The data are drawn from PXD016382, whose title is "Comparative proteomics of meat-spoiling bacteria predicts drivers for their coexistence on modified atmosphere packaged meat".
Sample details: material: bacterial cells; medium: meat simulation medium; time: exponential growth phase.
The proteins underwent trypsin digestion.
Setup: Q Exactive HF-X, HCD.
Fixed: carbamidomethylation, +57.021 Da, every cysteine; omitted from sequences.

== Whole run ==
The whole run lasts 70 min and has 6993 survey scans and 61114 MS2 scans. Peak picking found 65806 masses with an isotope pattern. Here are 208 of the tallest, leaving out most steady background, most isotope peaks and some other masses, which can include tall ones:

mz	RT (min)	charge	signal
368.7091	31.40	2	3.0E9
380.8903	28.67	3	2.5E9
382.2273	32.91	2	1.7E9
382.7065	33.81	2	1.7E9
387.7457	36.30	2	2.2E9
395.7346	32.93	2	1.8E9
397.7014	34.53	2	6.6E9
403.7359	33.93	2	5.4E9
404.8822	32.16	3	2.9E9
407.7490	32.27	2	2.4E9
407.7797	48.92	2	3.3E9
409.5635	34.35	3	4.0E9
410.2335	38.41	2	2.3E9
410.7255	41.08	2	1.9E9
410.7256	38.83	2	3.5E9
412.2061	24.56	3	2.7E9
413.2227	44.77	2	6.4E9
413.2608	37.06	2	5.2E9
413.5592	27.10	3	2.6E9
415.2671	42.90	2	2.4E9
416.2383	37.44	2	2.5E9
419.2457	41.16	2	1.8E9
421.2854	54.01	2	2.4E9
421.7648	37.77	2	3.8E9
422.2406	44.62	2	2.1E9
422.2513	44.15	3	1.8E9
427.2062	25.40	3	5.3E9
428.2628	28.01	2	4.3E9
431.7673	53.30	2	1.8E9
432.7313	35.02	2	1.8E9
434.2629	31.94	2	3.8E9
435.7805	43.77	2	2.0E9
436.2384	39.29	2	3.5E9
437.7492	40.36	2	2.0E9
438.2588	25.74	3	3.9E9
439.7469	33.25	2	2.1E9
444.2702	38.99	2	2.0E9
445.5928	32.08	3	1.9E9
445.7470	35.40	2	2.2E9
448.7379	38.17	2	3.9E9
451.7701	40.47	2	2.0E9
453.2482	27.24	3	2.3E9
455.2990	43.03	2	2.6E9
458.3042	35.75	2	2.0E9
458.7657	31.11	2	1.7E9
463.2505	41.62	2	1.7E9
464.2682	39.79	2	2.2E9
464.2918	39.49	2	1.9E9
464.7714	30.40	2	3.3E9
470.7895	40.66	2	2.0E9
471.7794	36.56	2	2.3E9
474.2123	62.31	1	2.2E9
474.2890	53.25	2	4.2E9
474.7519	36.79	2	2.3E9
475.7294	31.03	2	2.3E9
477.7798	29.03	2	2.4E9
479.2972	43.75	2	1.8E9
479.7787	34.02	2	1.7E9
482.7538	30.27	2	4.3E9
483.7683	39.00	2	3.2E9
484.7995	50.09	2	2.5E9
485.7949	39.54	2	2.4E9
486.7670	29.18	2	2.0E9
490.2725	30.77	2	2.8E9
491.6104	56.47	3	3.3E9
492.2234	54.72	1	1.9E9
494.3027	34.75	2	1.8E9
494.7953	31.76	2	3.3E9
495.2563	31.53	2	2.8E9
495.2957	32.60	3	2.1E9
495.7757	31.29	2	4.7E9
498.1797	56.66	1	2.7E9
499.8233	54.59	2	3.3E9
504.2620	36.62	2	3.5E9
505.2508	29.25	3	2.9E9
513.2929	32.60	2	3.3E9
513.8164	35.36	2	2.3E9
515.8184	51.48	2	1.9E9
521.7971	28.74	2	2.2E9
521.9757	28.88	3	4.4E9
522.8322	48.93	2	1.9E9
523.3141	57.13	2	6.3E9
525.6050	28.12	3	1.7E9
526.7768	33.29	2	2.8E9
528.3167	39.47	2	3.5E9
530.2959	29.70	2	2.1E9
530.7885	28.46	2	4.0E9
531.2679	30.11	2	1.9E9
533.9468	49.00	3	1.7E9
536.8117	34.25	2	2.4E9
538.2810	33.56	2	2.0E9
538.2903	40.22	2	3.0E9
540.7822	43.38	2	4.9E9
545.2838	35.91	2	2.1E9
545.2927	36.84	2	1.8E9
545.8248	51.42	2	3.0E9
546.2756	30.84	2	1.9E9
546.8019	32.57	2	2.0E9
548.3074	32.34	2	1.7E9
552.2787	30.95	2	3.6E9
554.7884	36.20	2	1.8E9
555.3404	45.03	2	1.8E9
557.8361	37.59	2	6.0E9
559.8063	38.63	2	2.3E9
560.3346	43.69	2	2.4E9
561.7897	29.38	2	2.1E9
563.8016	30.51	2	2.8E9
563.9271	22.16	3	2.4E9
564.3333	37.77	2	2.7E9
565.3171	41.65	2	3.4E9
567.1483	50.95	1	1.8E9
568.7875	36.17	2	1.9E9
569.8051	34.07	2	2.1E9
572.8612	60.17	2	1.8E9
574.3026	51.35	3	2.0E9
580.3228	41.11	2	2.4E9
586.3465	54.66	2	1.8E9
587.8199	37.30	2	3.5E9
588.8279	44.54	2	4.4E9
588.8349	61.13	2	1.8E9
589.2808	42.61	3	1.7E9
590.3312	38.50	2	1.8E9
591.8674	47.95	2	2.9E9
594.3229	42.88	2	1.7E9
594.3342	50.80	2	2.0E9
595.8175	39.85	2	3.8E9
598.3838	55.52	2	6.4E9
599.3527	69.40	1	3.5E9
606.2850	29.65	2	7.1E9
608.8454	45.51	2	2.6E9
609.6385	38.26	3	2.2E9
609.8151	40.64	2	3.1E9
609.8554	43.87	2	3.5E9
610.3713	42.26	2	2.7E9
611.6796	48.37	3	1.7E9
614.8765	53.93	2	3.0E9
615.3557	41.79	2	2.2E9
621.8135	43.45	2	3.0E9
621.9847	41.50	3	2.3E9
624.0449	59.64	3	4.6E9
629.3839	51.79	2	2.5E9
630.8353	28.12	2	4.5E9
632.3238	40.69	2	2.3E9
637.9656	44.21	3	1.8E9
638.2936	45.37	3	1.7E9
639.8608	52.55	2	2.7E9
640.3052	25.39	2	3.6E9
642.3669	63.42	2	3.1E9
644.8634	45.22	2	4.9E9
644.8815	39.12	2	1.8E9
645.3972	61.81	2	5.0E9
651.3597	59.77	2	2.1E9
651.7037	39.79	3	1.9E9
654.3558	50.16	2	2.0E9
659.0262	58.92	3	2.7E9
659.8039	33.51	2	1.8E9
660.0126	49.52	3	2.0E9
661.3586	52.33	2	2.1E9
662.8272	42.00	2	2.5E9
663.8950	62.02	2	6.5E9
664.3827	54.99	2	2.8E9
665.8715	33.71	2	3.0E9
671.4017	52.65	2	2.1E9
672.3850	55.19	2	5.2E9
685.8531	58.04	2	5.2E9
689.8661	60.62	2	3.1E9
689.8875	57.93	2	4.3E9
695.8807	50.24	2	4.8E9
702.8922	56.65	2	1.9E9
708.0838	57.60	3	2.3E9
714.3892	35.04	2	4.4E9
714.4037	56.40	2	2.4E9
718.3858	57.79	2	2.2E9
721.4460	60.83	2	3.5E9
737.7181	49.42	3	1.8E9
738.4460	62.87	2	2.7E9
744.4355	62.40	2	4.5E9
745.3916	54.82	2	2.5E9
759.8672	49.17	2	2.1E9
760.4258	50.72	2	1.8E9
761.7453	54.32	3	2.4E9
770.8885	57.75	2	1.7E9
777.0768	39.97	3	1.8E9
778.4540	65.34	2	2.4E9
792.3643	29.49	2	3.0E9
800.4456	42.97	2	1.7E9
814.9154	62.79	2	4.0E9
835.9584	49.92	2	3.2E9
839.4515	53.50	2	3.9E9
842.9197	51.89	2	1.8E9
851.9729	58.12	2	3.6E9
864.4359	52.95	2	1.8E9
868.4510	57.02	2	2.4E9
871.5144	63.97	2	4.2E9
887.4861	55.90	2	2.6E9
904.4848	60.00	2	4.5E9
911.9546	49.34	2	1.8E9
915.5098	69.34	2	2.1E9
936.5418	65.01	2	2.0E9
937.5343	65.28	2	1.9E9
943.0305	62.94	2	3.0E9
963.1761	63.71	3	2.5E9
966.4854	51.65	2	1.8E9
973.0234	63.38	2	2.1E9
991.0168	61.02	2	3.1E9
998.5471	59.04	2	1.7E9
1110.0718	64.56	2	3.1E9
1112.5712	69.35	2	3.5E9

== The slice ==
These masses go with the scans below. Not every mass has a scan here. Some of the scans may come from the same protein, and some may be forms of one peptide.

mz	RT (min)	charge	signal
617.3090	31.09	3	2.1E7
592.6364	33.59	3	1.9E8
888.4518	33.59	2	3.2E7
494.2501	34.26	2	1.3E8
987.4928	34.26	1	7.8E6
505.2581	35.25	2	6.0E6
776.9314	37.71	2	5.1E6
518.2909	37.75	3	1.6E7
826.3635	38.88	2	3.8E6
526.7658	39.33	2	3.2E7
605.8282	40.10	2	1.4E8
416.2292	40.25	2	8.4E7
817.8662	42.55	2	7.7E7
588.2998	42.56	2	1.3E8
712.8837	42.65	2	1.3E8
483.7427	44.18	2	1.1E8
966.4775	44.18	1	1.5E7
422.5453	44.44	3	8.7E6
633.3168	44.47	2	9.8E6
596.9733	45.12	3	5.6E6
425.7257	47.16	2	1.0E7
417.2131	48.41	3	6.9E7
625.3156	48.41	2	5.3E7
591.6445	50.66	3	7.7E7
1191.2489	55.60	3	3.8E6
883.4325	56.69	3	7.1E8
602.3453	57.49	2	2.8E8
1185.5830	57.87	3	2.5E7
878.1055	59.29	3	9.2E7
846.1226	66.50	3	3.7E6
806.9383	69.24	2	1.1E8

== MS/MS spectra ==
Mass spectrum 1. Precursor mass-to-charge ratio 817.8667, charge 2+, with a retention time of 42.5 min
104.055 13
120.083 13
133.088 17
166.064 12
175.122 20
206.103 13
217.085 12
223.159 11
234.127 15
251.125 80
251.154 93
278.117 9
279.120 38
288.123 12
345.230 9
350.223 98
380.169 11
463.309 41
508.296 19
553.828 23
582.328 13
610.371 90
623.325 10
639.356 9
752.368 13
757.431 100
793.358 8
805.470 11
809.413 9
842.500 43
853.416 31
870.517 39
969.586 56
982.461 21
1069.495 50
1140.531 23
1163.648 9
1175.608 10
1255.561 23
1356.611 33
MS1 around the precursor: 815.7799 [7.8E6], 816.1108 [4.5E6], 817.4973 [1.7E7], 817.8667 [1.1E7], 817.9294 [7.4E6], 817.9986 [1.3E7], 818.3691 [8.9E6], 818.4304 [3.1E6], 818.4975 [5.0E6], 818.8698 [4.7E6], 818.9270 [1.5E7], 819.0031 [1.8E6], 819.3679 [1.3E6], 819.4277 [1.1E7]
Ion assignments: y1 = 175.122, y3 = 345.230, y4 = 508.296, y5 = 623.325, y6 = 752.368, y7 = 853.416, y8 = 982.461, y9 = 1069.495, y10 = 1140.531, y11 = 1255.561, y12 = 1356.611, b2 = 279.120, b3 = 380.169, a2 = 251.125, internal TDA = 288.123, immonium M = 104.055, immonium F = 120.083
Candidates: {"MFTDASETEDYAVR": 0.99}
From: Glycerol kinase (glpK, A0AAW8RBP6)

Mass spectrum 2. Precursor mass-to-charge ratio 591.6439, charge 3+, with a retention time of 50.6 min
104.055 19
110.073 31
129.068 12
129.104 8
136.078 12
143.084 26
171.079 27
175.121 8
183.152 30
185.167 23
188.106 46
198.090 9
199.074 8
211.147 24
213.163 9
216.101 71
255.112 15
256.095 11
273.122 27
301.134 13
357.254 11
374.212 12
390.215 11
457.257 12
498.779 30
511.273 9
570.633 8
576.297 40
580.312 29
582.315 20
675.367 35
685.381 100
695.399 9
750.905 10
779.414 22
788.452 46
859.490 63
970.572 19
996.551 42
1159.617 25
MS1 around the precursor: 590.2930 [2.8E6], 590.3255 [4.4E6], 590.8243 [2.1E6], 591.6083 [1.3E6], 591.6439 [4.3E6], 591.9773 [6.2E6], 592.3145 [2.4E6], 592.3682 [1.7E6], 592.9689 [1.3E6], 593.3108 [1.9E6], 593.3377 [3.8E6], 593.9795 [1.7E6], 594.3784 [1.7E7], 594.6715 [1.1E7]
Ion assignments: y1 = 175.121, y3 = 390.215, y4 = 576.297, y5 = 675.367, y6 = 788.452, y7 = 859.490, y8 = 996.551, y8^2 = 498.779, y9 = 1159.617, y9^2 = 580.312, y11^2 = 685.381, y12^2 = 750.905, y13^2 = 779.414, b2 = 216.101, b3 = 273.122, b2-18 = 198.090, b2-17 = 199.074, b3-18 = 255.112, b3-17 = 256.095, a2 = 188.106, internal PI-28 = 183.152, internal LV-28 = 185.167, internal PI = 211.147, internal LV = 213.163, internal YH = 301.134, internal PIY = 374.212, internal PIYH = 511.273, internal PIYHA = 582.315, internal PIYHAL = 695.399, immonium M = 104.055, immonium H = 110.073, immonium Y = 136.078
Candidates: {"NTGMPIYHALVWQSR": 0.99}
From: Glycerol kinase (glpK, A0AAW8RBP6)

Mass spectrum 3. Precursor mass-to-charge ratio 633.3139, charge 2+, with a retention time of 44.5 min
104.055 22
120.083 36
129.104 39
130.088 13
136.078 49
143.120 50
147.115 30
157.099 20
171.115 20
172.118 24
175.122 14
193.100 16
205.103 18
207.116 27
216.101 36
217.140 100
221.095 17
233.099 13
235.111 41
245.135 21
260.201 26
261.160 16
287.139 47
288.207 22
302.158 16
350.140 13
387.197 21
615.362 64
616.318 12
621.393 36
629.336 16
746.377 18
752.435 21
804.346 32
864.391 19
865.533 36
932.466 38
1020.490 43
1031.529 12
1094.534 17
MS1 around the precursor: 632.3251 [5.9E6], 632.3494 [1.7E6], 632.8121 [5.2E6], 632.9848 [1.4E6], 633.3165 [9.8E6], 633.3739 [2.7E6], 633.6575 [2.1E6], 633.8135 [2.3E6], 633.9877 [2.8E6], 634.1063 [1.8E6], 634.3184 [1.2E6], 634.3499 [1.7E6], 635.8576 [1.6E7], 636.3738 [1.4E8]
Ion assignments: y1 = 147.115, y2 = 260.201, b2 = 233.099, y1-17 = 130.088, a2 = 205.103, immonium M = 104.055, immonium F = 120.083
Candidates: {"TMM[+15.9949]FNIHDLK": 0.90}
From: Glycerol kinase (glpK, A0AAW8RBP6)

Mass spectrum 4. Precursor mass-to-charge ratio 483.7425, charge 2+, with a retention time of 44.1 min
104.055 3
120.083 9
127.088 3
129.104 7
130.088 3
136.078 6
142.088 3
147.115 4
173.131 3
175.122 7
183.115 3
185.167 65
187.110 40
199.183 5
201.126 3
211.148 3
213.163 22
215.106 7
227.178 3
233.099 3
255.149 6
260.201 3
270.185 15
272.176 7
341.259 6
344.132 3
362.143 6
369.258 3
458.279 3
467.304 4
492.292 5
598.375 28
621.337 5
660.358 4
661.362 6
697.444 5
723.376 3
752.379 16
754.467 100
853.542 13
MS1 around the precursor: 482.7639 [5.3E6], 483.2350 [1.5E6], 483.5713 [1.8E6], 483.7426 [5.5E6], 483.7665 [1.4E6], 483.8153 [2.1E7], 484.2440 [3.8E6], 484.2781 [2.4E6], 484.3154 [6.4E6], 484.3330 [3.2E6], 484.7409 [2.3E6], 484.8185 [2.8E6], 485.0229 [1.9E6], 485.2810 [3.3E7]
Ion assignments: y1 = 147.115, y2 = 260.201, y4 = 492.292, y5 = 621.337, y6 = 752.379, b2 = 215.106, y1-18 = 129.104, y1-17 = 130.088, a2 = 187.110, immonium M = 104.055
Candidates: {"DVMETMIK": 0.99}
From: Glycerol kinase (glpK, A0AAW8RBP6)

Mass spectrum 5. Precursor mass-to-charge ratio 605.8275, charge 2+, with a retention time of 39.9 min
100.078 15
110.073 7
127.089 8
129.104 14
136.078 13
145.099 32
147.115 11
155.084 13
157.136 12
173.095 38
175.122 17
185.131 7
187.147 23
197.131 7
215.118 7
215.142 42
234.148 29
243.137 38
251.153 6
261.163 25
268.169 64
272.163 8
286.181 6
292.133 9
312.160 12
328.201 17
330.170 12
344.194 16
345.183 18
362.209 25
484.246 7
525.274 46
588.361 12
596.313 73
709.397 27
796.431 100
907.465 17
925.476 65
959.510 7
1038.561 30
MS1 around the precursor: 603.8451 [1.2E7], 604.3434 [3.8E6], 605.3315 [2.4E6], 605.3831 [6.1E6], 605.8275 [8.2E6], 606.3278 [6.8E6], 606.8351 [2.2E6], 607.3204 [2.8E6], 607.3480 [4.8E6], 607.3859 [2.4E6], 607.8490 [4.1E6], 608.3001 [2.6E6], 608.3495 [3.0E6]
Ion assignments: y1 = 147.115, y2 = 234.148, y3 = 362.209, y4 = 525.274, y5 = 596.313, y6 = 709.397, y7 = 796.431, y8 = 925.476, y9 = 1038.561, b2 = 173.095, b3 = 286.181, y1-18 = 129.104, y3-18 = 344.194, y3-17 = 345.183, y8-18 = 907.465, b2-18 = 155.084, b3-18 = 268.169, b5-18 = 484.246, a2 = 145.099, internal IA-28 = 157.136, internal IA = 185.131, internal TL-28 = 187.147, internal TL-18 = 197.131, internal TL = 215.142, internal LE = 243.137, internal SIA = 272.163, internal YQ = 292.133, internal LES-18 = 312.160, internal LES = 330.170, immonium Y = 136.078
Candidates: {"ATLESIAYQSK": 0.99}
From: Glycerol kinase (glpK, A0AAW8RBP6)

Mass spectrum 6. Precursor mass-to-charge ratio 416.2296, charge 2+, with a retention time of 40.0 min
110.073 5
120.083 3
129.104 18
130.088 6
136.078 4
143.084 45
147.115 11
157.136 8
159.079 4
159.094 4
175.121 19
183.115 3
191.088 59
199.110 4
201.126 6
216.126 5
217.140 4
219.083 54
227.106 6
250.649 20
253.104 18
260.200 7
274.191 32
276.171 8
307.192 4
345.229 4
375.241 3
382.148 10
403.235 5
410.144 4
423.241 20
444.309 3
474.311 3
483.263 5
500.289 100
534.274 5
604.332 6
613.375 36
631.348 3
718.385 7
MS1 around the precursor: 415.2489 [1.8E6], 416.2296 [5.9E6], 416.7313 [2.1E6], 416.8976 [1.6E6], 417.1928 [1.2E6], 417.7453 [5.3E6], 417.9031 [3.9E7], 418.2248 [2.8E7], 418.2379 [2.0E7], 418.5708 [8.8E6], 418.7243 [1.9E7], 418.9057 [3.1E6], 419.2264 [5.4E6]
Ion assignments: y1 = 175.121, y2 = 274.191, y3 = 403.235, y4 = 500.289, y4^2 = 250.649, y5 = 613.375, y5^2 = 307.192, b2 = 219.083, y4-17 = 483.263, a2 = 191.088, internal PE-28 = 199.110, internal PE = 227.106
Candidates: {"SMLPEVR": 0.99}
From: Glycerol kinase (glpK, A0AAW8RBP6)

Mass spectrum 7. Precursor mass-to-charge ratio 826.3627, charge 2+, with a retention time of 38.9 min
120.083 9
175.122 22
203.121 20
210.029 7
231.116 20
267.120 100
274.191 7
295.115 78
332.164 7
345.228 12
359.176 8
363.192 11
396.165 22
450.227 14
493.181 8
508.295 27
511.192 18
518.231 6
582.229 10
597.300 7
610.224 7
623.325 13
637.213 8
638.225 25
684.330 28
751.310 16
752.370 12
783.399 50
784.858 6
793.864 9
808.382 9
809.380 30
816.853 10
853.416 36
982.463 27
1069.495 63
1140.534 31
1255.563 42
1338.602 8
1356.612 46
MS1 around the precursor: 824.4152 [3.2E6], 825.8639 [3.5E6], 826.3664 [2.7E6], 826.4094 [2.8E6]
Ion assignments: y1 = 175.122, y2 = 274.191, y3 = 345.228, y4 = 508.295, y5 = 623.325, y6 = 752.370, y7 = 853.416, y8 = 982.463, y9 = 1069.495, y10 = 1140.534, y11 = 1255.563, y12 = 1356.612, b2 = 295.115, b3 = 396.165, b4 = 511.192, b5 = 582.229, y12-18 = 1338.602, b2-64 = 231.116, b3-64 = 332.164, b4-18 = 493.181, b5-64 = 518.231, a2 = 267.120, parent-64^2 = 793.864, parent-18^2 = 816.853, immonium F = 120.083
Candidates: {"M[+15.9949]FTDASETEDYAVR as its M+1 isotope": 0.99}
From: Glycerol kinase (glpK, A0AAW8RBP6)

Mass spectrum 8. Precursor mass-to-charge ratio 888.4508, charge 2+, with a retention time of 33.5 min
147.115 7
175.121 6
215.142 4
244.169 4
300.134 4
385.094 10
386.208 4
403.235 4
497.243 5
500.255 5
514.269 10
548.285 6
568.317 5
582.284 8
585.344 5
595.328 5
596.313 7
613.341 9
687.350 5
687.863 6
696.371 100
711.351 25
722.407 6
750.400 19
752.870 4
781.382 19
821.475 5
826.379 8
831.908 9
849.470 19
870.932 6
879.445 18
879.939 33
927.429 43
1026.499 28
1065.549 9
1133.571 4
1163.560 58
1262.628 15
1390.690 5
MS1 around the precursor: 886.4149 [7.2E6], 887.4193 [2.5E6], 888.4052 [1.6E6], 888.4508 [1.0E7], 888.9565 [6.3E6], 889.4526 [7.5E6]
Ion assignments: y1 = 175.121, y5 = 548.285, y6 = 711.351, y7 = 826.379, y8 = 927.429, y9 = 1026.499, y10 = 1163.560, y10^2 = 582.284, y11 = 1262.628, y12 = 1390.690, y13^2 = 752.870, y14^2 = 781.382, y15^2 = 831.908, b2 = 215.142, b4 = 386.208, b5 = 514.269, b6 = 613.341, b7 = 750.400, b8 = 849.470, b10 = 1065.549, b5-17 = 497.243, b6-18 = 595.328, b6-17 = 596.313, a3 = 244.169, a6 = 585.344, a7 = 722.407, a8 = 821.475, parent-18^2 = 879.445, parent-17^2 = 879.939, internal GNQ = 300.134
Candidates: {"LTGNQVHVTDYTNASR": 0.99}
From: Glycerol kinase (glpK, A0AAW8RBP6)

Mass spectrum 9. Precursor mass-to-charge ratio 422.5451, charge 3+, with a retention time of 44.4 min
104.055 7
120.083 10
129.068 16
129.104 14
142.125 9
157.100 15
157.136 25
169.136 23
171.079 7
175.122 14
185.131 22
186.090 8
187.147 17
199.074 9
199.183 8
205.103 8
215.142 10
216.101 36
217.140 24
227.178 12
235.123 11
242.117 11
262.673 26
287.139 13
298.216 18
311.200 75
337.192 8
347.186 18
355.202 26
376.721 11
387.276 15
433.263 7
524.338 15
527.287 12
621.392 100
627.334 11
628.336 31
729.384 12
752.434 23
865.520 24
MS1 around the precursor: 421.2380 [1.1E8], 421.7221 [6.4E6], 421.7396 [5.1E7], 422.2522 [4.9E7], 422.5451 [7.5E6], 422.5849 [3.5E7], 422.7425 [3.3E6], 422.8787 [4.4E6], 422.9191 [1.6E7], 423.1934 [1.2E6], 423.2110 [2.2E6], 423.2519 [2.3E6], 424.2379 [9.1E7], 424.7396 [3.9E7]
Ion assignments: a2 = 205.103, immonium M = 104.055, immonium F = 120.083
Candidates: {"TMM[+15.9949]FNIHDLK": 0.45, "TM[+15.9949]MFNIHDLK": 0.15}
From: Glycerol kinase (glpK, A0AAW8RBP6), if the peptide is right

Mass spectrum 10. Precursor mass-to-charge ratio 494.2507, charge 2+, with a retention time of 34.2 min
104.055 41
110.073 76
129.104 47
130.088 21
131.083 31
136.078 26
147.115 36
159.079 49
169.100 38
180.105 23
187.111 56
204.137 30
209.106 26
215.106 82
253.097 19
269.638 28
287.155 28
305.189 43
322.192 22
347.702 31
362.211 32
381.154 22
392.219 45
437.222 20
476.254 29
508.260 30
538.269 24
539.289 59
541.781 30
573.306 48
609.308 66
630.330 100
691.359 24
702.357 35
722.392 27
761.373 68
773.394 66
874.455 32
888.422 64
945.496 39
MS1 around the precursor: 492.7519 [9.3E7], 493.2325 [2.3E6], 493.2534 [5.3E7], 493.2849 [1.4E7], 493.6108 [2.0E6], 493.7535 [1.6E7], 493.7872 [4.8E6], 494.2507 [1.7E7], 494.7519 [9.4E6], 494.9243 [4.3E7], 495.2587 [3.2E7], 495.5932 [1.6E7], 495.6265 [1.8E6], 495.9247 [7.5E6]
Ion assignments: y1 = 147.115, y3 = 305.189, y4 = 392.219, y5 = 539.289, y6 = 702.357, y7 = 773.394, y8 = 888.422, b2 = 215.106, y1-18 = 129.104, y1-17 = 130.088, a2 = 187.111, immonium Y = 136.078
Candidates: {"VDAYFSGTK": 0.99}
From: Glycerol kinase (glpK, A0AAW8RBP6)

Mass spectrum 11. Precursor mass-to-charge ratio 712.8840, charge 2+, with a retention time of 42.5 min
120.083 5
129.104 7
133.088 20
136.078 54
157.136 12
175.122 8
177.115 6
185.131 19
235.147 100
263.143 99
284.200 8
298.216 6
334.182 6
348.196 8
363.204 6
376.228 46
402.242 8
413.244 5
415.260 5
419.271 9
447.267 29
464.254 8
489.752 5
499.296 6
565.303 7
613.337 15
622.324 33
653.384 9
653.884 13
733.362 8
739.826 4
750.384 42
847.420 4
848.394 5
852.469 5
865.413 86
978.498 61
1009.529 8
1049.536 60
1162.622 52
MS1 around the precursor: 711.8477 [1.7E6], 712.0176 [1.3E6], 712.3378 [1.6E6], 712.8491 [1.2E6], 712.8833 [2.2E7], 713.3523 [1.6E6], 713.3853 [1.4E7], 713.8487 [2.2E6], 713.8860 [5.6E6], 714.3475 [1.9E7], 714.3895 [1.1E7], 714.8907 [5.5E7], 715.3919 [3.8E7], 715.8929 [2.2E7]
Ion assignments: y1 = 175.122, y3 = 363.204, y4 = 464.254, y5 = 565.303, y6 = 622.324, y7 = 750.384, y8 = 865.413, y9 = 978.498, y9^2 = 489.752, y10 = 1049.536, y11 = 1162.622, b2 = 263.143, b3 = 376.228, b4 = 447.267, y7-17 = 733.362, y8-17 = 848.394, a2 = 235.147, a4 = 419.271, internal LA-28 = 157.136, internal LA = 185.131, internal VLA = 284.200, internal LAI = 298.216, internal LAID = 413.244, immonium Y = 136.078
Candidates: {"YVLAIDQGTTSTR": 0.99}
From: Glycerol kinase (glpK, A0AAW8RBP6)

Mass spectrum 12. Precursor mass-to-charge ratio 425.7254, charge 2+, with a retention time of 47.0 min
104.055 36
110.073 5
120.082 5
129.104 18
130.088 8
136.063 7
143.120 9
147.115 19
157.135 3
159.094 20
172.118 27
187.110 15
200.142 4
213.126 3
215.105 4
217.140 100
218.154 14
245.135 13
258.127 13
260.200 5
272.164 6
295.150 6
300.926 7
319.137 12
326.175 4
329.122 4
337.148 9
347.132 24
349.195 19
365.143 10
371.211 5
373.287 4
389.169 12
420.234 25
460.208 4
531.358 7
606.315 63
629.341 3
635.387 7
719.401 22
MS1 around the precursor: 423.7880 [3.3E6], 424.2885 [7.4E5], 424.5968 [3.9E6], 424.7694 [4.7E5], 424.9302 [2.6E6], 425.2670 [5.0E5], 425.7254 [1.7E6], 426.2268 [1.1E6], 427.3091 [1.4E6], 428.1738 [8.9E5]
Ion assignments: y1 = 147.115, y2 = 218.154, y3 = 349.195, y4 = 420.234, y5 = 606.315, y6 = 719.401, b2 = 245.135, y1-18 = 129.104, y1-17 = 130.088, y2-18 = 200.142, y5-17^2 = 295.150, a2 = 217.140, internal WA = 258.127, internal LWA = 371.211, internal WAM = 389.169, internal WAMA = 460.208, immonium M = 104.055, immonium W = 159.094
Candidates: {"MLWAMAK": 0.99}
From: Amino acid permease (MX635_10710, A0A4R9CIQ9)

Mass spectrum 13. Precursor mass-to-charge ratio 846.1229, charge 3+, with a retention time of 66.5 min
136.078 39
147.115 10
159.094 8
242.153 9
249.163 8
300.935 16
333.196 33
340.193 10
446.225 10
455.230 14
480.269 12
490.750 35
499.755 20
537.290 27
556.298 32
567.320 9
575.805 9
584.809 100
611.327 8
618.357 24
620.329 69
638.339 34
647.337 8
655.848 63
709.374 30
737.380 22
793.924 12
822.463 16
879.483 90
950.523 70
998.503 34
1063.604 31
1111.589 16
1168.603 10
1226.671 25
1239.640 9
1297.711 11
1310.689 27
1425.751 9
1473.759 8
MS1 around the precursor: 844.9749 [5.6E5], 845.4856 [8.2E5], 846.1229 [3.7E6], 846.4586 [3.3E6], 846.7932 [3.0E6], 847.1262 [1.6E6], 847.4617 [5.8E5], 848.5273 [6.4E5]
Ion assignments: y1 = 147.115, y2 = 333.196, y3 = 480.269, y4 = 537.290, y5 = 638.339, y6 = 709.374, y7 = 822.463, y8 = 879.483, y9 = 950.523, y10 = 1063.604, y11 = 1226.671, y12 = 1297.711, b9 = 998.503, b9^2 = 499.755, b10 = 1111.589, b10^2 = 556.298, b11 = 1168.603, b11^2 = 584.809, b12 = 1239.640, b12^2 = 620.329, b13 = 1310.689, b13^2 = 655.848, b14 = 1473.759, b14^2 = 737.380, b15^2 = 793.924, b8-18^2 = 455.230, b9-18^2 = 490.750, b11-18^2 = 575.805, b12-18^2 = 611.327, b13-17^2 = 647.337, internal ALG = 242.153, immonium Y = 136.078, immonium W = 159.094
Candidates: {"RPEVNETTALGAAYLAGLATGFWK": 0.98}
From: Glycerol kinase (glpK, A0AAW8RBP6)

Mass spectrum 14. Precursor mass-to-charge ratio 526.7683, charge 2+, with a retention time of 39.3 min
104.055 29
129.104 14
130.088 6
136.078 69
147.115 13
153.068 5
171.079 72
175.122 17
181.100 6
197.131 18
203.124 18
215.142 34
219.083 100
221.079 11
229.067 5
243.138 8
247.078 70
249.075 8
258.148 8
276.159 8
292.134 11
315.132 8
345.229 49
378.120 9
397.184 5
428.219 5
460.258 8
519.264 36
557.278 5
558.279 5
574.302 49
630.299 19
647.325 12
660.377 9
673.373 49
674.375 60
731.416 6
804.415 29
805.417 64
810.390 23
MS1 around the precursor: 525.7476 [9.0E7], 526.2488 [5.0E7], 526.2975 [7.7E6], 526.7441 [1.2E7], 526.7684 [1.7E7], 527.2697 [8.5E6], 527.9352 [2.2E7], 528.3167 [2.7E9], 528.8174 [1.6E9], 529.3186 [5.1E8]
Ion assignments: y1 = 147.115, y2 = 276.159, y4 = 519.264, y5 = 647.325, y6 = 810.390, b2 = 243.138, y1-18 = 129.104, y1-17 = 130.088, y2-18 = 258.148, y5-17 = 630.299, y6-17^2 = 397.184, a2 = 215.142, immonium Y = 136.078
Candidates: {"ELYQGWEK": 0.90}
From: Glycerol kinase (glpK, A0AAW8RBP6)
Probably co-isolated: DMMVNDGIR, 2+, precursor 525.75. Ions: y1 = 175.122, b2 = 247.078, y3 = 345.229, b3 = 378.120, y4 = 460.258, y5 = 574.302, y6 = 673.373, y7 = 804.415

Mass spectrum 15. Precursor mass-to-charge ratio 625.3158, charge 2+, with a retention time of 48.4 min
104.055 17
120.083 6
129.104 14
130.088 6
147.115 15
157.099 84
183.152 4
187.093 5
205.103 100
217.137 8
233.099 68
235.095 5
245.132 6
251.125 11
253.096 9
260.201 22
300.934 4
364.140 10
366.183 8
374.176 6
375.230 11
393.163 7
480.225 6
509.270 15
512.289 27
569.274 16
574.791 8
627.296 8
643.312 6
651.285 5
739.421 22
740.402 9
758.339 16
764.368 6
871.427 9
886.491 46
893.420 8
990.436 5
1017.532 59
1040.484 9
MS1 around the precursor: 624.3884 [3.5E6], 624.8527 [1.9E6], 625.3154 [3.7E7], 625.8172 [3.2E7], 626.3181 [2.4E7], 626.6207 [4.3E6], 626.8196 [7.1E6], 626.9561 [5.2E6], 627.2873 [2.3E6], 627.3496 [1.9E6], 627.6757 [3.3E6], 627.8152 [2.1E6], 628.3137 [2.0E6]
Against scan 3, this peptide measures about 16.00 Da lighter. Recurring here: scan 3's b2, y1 and y2.
Ion assignments: y1 = 147.115, y2 = 260.201, y3 = 375.230, y4 = 512.289, y6 = 739.421, y7 = 886.491, y8 = 1017.532, y8^2 = 509.270, y9^2 = 574.791, b2 = 233.099, b3 = 364.140, b8 = 990.436, y1-18 = 129.104, y1-17 = 130.088, a2 = 205.103, internal HD = 253.096, internal IHD = 366.183, internal MFN = 393.163, internal NIHD = 480.225, immonium M = 104.055, immonium F = 120.083
Candidates: {"TMMFNIHDLK": 0.99}
From: Glycerol kinase (glpK, A0AAW8RBP6)
Probably co-isolated: IPFELSGDMNK, 2+, precursor 625.82. Ions: y6 = 651.285, y7 = 764.368, y8 = 893.420, y9 = 1040.484

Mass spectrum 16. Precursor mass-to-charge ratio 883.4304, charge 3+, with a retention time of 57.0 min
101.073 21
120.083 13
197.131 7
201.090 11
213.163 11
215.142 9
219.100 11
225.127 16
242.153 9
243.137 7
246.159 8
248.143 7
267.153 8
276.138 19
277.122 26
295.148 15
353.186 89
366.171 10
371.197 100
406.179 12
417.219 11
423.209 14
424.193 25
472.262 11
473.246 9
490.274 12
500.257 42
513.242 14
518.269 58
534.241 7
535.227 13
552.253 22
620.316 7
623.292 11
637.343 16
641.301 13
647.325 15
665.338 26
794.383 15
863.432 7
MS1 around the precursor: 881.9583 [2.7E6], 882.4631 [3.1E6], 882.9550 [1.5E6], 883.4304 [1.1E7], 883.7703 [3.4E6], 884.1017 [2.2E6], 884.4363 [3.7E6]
Ion assignments: y2 = 246.159, a2 = 101.073, immonium F = 120.083
Candidates: {"AGSTGGVYM[+15.9949]VPAFVGLGAPHWDTDAR": 0.55}
From: Glycerol kinase (glpK, A0AAW8RBP6), if the peptide is right

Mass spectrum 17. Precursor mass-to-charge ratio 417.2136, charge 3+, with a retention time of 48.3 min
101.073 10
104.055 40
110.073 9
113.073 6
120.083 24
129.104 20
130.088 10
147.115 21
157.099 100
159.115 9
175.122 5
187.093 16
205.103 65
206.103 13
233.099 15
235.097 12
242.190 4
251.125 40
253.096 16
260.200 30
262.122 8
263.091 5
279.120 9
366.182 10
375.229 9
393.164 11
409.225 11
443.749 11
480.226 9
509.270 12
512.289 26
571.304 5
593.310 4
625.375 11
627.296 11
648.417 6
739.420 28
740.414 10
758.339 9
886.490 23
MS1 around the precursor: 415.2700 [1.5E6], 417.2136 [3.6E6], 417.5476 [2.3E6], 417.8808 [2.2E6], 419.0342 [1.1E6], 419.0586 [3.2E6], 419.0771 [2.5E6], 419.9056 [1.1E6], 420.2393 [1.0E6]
Same neutral mass as scan 15, at another charge and at about the same time. The peaks in common include scan 15's b2, y1, y2, y3, y4, y6, y7 and y8^2.
Ion assignments: y1 = 147.115, y2 = 260.200, y3 = 375.229, y4 = 512.289, y5 = 625.375, y6 = 739.420, y7 = 886.490, y7^2 = 443.749, y8^2 = 509.270, b2 = 233.099, y1-18 = 129.104, y1-17 = 130.088, y2-18 = 242.190, a2 = 205.103, internal MM-28 = 235.097, internal MF-28 = 251.125, internal HD = 253.096, internal FN = 262.122, internal MM = 263.091, internal MF = 279.120, internal IHD = 366.182, internal MFN = 393.164, internal NIHD = 480.226, immonium M = 104.055, immonium H = 110.073, immonium F = 120.083
Candidates: {"TMMFNIHDLK": 0.99}
From: Glycerol kinase (glpK, A0AAW8RBP6)

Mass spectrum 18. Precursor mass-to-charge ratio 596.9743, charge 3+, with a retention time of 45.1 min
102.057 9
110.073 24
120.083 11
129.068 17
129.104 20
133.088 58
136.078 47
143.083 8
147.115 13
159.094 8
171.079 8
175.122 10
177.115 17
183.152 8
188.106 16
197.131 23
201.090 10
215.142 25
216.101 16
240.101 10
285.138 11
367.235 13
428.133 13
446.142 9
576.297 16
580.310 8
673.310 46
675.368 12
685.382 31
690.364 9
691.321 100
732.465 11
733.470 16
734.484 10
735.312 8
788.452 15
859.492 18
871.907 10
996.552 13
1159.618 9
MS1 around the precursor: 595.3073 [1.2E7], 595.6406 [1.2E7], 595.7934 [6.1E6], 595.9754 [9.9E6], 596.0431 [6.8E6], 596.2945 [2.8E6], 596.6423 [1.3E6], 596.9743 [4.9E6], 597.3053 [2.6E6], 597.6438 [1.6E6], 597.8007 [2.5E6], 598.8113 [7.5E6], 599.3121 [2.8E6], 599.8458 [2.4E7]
Compared with scan 2, the neutral mass is about 15.99 Da heavier. Recurring here: scan 2's y4, y5, y6, y7, y8, y9, y9^2 and y11^2.
Ion assignments: y1 = 175.122, y4 = 576.297, y5 = 675.368, y6 = 788.452, y7 = 859.492, y8 = 996.552, y9 = 1159.618, y9^2 = 580.310, y11^2 = 685.382, b2 = 216.101, a2 = 188.106, immonium H = 110.073, immonium Y = 136.078, immonium W = 159.094
Candidates: {"NTGM[+15.9949]PIYHALVWQSR": 0.99}
From: Glycerol kinase (glpK, A0AAW8RBP6)

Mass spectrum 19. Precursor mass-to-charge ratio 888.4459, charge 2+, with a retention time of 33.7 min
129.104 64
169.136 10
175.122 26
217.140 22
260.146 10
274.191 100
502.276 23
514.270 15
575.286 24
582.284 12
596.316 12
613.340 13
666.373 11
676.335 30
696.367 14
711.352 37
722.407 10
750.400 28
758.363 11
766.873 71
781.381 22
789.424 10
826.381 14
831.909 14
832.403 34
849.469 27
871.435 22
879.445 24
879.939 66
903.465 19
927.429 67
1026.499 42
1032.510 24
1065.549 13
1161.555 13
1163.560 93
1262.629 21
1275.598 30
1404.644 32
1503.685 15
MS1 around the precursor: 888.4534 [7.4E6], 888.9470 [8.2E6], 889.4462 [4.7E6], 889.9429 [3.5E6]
The same precursor as scan 8 and at about the same time. Shared peaks include scan 8's y7, y8, y9, y10, y10^2, y11, y14^2 and y15^2.
Ion assignments: y1 = 175.122, y6 = 711.352, y7 = 826.381, y8 = 927.429, y9 = 1026.499, y10 = 1163.560, y10^2 = 582.284, y11 = 1262.629, y14^2 = 781.381, y15^2 = 831.909, b5 = 514.270, b6 = 613.340, b7 = 750.400, b8 = 849.469, b10 = 1065.549, b6-17 = 596.316, a7 = 722.407, parent-18^2 = 879.445, parent-17^2 = 879.939
Candidates: {"LTGNQVHVTDYTNASR": 0.90}
From: Glycerol kinase (glpK, A0AAW8RBP6)

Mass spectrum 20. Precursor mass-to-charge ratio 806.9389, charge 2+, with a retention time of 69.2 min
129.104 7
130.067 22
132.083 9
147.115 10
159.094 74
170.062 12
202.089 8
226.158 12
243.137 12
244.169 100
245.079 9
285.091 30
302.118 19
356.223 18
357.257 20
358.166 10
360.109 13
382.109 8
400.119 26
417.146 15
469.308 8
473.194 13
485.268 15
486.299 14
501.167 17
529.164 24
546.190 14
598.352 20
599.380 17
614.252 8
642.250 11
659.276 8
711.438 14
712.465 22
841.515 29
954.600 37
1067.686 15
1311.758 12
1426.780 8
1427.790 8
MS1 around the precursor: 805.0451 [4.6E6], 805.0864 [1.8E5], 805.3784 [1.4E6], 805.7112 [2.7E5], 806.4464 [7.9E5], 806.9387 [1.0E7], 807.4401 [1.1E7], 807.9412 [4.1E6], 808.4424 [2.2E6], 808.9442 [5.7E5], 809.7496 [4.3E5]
Ion assignments: y1 = 147.115, y2 = 244.169, y3 = 357.257, y4 = 486.299, y5 = 599.380, y6 = 712.465, y7 = 841.515, y8 = 954.600, y9 = 1067.686, y11 = 1311.758, y12 = 1426.780, b2 = 302.118, b3 = 417.146, b4 = 546.190, b5 = 659.276, y1-18 = 129.104, y2-18 = 226.158, internal EL = 243.137, internal DE = 245.079, internal ELL = 356.223, internal DEL = 358.166, internal DDE = 360.109, internal LLEL = 469.308, internal DDEL = 473.194, internal ELLE = 485.268, immonium W = 159.094, y12 isotope = 1427.790
Candidates: {"WDDELLELLEIPK": 0.99}
From: Glycerol kinase (glpK, A0AAW8RBP6)

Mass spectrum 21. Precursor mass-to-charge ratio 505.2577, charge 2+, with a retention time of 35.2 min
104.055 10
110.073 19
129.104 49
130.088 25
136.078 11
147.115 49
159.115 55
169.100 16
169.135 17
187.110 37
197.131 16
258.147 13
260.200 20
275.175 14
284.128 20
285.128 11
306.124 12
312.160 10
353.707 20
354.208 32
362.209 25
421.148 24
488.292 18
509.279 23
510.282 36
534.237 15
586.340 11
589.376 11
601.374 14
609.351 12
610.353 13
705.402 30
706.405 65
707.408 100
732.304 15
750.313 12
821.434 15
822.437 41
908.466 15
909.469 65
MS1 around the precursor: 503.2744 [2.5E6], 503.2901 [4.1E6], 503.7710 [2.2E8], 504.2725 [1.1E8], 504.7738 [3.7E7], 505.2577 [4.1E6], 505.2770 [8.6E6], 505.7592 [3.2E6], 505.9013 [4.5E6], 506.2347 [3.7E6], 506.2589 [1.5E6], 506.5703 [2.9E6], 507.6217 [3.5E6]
Ion assignments: y1 = 147.115, y2 = 260.200, b3 = 306.124, b4 = 421.148, b5 = 534.237, b7 = 750.313, y1-18 = 129.104, y1-17 = 130.088, b7-18 = 732.304, immonium H = 110.073
Candidates: {"[-17.0265]-QGHDLSELK": 0.99}
From: Amino acid permease (MX635_10710, A0A4R9CIQ9)

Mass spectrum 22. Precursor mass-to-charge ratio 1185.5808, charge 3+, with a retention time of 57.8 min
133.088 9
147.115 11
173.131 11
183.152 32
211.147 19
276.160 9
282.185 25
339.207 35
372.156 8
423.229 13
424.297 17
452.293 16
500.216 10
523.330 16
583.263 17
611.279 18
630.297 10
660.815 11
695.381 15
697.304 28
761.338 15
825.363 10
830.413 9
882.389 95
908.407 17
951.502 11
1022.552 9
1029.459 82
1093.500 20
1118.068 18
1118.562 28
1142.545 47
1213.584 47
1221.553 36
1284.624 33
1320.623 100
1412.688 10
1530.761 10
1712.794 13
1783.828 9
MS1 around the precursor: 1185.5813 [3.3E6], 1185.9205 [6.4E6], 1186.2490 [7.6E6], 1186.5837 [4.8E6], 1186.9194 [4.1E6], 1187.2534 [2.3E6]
Ion assignments: y1 = 147.115, y2 = 276.160, y3 = 423.229, y4 = 583.263, y5 = 697.304, y6 = 825.363, y7 = 882.389, y8 = 1029.459, y9 = 1142.545, y10 = 1213.584, y11 = 1284.624, y12 = 1412.688, y15 = 1712.794, y16 = 1783.828, y21^2 = 1118.068, b5 = 630.297, b6 = 761.338, b7 = 908.407, b9 = 1093.500, b10 = 1221.553, b10^2 = 611.279, b11 = 1320.623, b11^2 = 660.815, b13 = 1530.761, a2 = 173.131, internal PI-28 = 183.152, internal PI = 211.147, internal PIA = 282.185, internal PIAG = 339.207, internal DQQ = 372.156, internal PIAGI = 452.293, internal PIAGIA = 523.330, y21^2 isotope = 1118.562
Candidates: {"TVEYHMFGQQVPIAGIAGDQQAALFGQNCFEK": 0.99}
From: Glycerol kinase (glpK, A0AAW8RBP6)

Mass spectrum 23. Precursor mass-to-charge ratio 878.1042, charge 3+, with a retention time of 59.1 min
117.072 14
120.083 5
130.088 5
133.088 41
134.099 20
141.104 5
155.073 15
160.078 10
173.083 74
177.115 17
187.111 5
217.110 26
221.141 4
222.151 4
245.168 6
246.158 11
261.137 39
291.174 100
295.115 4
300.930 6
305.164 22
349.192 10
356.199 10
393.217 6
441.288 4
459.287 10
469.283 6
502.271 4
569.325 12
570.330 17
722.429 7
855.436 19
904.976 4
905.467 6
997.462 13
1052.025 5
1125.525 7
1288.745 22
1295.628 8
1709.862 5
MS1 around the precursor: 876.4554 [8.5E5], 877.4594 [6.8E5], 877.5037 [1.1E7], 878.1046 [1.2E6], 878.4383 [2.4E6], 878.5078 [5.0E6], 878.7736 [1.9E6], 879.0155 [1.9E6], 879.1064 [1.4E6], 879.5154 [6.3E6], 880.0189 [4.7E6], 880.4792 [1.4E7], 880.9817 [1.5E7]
Ion assignments: y2 = 246.158, y8 = 997.462, y10 = 1125.525, y12 = 1295.628, y16 = 1709.862, y16^2 = 855.436, y17^2 = 904.976, y19^2 = 1052.025, immonium F = 120.083
Candidates: {"AGSTGGVYMVPAFVGLGAPHWDTDAR": 0.60}
From: Glycerol kinase (glpK, A0AAW8RBP6), if the peptide is right

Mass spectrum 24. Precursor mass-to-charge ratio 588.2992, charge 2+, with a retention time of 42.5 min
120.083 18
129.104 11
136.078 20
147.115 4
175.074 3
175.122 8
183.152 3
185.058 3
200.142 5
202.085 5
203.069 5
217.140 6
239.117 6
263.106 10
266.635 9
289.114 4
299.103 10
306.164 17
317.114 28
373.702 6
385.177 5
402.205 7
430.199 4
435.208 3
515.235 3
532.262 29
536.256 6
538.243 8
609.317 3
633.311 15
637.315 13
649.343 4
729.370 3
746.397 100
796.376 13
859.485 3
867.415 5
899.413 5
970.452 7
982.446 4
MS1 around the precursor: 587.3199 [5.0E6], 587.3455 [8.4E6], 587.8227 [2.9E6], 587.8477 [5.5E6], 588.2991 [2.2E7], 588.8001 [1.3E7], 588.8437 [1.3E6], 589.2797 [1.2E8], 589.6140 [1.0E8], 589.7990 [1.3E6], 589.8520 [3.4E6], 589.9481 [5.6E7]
Ion assignments: y1 = 175.122, y2 = 306.164, y3 = 435.208, y4 = 536.256, y5 = 649.343, y6 = 746.397, y6^2 = 373.702, y7 = 859.485, b2 = 203.069, b3 = 317.114, b4 = 430.199, y6-17 = 729.370, b2-18 = 185.058, b3-18 = 299.103, a2 = 175.074, a4 = 402.205, internal SN = 202.085
Candidates: {"DSNIPITEMR": 0.99}
From: Glycerol kinase (glpK, A0AAW8RBP6)
Probably co-isolated: THNQGVFDAYTPEMR, 3+, precursor 589.28. Ions: b2 = 239.117, y4 = 532.262, b5 = 538.243, y5 = 633.311, b6 = 637.315, y6 = 796.376, y7 = 867.415, b8 = 899.413, b9 = 970.452, y8 = 982.446

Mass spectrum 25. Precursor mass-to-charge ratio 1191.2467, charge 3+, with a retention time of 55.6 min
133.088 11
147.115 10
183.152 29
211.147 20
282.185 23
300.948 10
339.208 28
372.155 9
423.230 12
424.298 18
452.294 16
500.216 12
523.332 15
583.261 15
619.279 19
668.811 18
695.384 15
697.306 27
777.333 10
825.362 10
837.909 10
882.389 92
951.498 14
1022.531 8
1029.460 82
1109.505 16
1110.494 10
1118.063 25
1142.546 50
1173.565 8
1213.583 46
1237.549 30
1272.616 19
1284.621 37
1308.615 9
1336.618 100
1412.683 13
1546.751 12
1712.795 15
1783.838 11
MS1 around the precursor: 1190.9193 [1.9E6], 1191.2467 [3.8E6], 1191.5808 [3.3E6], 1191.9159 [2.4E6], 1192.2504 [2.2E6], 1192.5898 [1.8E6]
Ion assignments: y1 = 147.115, y3 = 423.230, y4 = 583.261, y5 = 697.306, y6 = 825.362, y7 = 882.389, y8 = 1029.460, y9 = 1142.546, y10 = 1213.583, y11 = 1284.621, y12 = 1412.683, y15 = 1712.795, y16 = 1783.838, y21^2 = 1118.063, b6 = 777.333, b10 = 1237.549, b10^2 = 619.279, b11 = 1336.618, b11^2 = 668.811, b13 = 1546.751, b15^2 = 837.909, b11-64 = 1272.616, a11 = 1308.615, internal PI-28 = 183.152, internal PI = 211.147, internal PIA = 282.185, internal PIAG = 339.208, internal DQQ = 372.155, internal PIAGI = 452.294, internal PIAGIA = 523.332
Candidates: {"TVEYHM[+15.9949]FGQQVPIAGIAGDQQAALFGQNCFEK as its M+1 isotope": 0.95}
From: Glycerol kinase (glpK, A0AAW8RBP6)

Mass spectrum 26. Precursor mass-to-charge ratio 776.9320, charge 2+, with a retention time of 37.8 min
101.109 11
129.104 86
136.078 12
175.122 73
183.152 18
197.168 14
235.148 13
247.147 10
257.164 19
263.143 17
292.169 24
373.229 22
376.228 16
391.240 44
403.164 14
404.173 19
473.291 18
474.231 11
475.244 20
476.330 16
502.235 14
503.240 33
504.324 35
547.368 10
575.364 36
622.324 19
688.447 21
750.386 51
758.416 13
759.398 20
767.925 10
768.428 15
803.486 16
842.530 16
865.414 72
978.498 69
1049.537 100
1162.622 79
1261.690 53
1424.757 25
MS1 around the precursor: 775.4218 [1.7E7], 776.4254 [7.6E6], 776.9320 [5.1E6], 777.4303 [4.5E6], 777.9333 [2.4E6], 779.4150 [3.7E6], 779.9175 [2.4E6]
Against scan 11, the neutral mass is about 128.10 Da heavier. Shared peaks include that scan's y1, y6, y7, y8, y9, y10 and y11. Shifted by that mass: that scan's b2 to 391.240 (b3 here), b3 to 504.324 (b4 here), b4 to 575.364 (b5 here).
Ion assignments: y1 = 175.122, y6 = 622.324, y7 = 750.386, y8 = 865.414, y9 = 978.498, y10 = 1049.537, y11 = 1162.622, y12 = 1261.690, y13 = 1424.757, b2 = 292.169, b3 = 391.240, b4 = 504.324, b5 = 575.364, b6 = 688.447, b3-18 = 373.229, a1 = 101.109, a4 = 476.330, a5 = 547.368, parent-18^2 = 767.925, internal YV-28 = 235.148, internal YV = 263.143, internal YVL = 376.228, immonium Y = 136.078, parent-18^2 isotope = 768.428
Candidates: {"KYVLAIDQGTTSTR": 0.99}
From: Glycerol kinase (glpK, A0AAW8RBP6)

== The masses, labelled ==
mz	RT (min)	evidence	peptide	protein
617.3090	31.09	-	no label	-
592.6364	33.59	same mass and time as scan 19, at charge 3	LTGNQVHVTDYTNASR	glpK
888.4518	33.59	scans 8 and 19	LTGNQVHVTDYTNASR	glpK
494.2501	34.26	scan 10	VDAYFSGTK	glpK
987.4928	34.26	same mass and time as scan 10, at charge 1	VDAYFSGTK	glpK
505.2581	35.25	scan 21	[-17.0265]-QGHDLSELK	Amino acid permease (A0A4R9CIQ9)
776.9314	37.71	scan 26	KYVLAIDQGTTSTR	glpK
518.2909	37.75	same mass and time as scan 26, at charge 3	KYVLAIDQGTTSTR	glpK
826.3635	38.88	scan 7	M[+15.9949]FTDASETEDYAVR as its M+1 isotope	glpK
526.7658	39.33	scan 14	ELYQGWEK	glpK
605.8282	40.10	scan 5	ATLESIAYQSK	glpK
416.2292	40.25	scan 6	SMLPEVR	glpK
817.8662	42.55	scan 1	MFTDASETEDYAVR	glpK
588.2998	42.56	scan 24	DSNIPITEMR	glpK
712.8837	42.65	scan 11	YVLAIDQGTTSTR	glpK
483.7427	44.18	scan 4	DVMETMIK	glpK
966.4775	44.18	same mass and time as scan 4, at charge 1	DVMETMIK	glpK
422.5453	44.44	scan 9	TMM[+15.9949]FNIHDLK (only a guess)	glpK, if the peptide is right
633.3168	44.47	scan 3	TMM[+15.9949]FNIHDLK	glpK
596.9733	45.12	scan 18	NTGM[+15.9949]PIYHALVWQSR	glpK
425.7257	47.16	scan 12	MLWAMAK	Amino acid permease (A0A4R9CIQ9)
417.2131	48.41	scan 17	TMMFNIHDLK	glpK
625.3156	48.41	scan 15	TMMFNIHDLK	glpK
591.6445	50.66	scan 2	NTGMPIYHALVWQSR	glpK
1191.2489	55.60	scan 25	TVEYHM[+15.9949]FGQQVPIAGIAGDQQAALFGQNCFEK as its M+1 isotope	glpK
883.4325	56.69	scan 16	AGSTGGVYM[+15.9949]VPAFVGLGAPHWDTDAR (uncertain)	glpK, if the peptide is right
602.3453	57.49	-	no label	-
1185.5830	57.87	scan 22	TVEYHMFGQQVPIAGIAGDQQAALFGQNCFEK	glpK
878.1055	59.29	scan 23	AGSTGGVYMVPAFVGLGAPHWDTDAR (uncertain)	glpK, if the peptide is right
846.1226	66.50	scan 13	RPEVNETTALGAAYLAGLATGFWK	glpK
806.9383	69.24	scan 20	WDDELLELLEIPK	glpK

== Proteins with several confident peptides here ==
- Scans 1, 2, 3, 4, 5, 6, 7, 8, 10, 11, 13, 14, 15, 17, 18, 19, 20, 22, 24, 25 and 26: 15 peptides of Glycerol kinase (glpK, A0AAW8RBP6). These scans cover residues 4-17, 92-106, 132-140, 173-218, 227-258, 322-335, 379-407, 432-455 and 481-488 of its 500 residues. Scans 9, 16 and 23 may belong here too.
- Scans 12 and 21: 2 peptides of Amino acid permease (MX635_10710, A0A4R9CIQ9). These scans cover residues 309-315 and 389-397 of its 472 residues.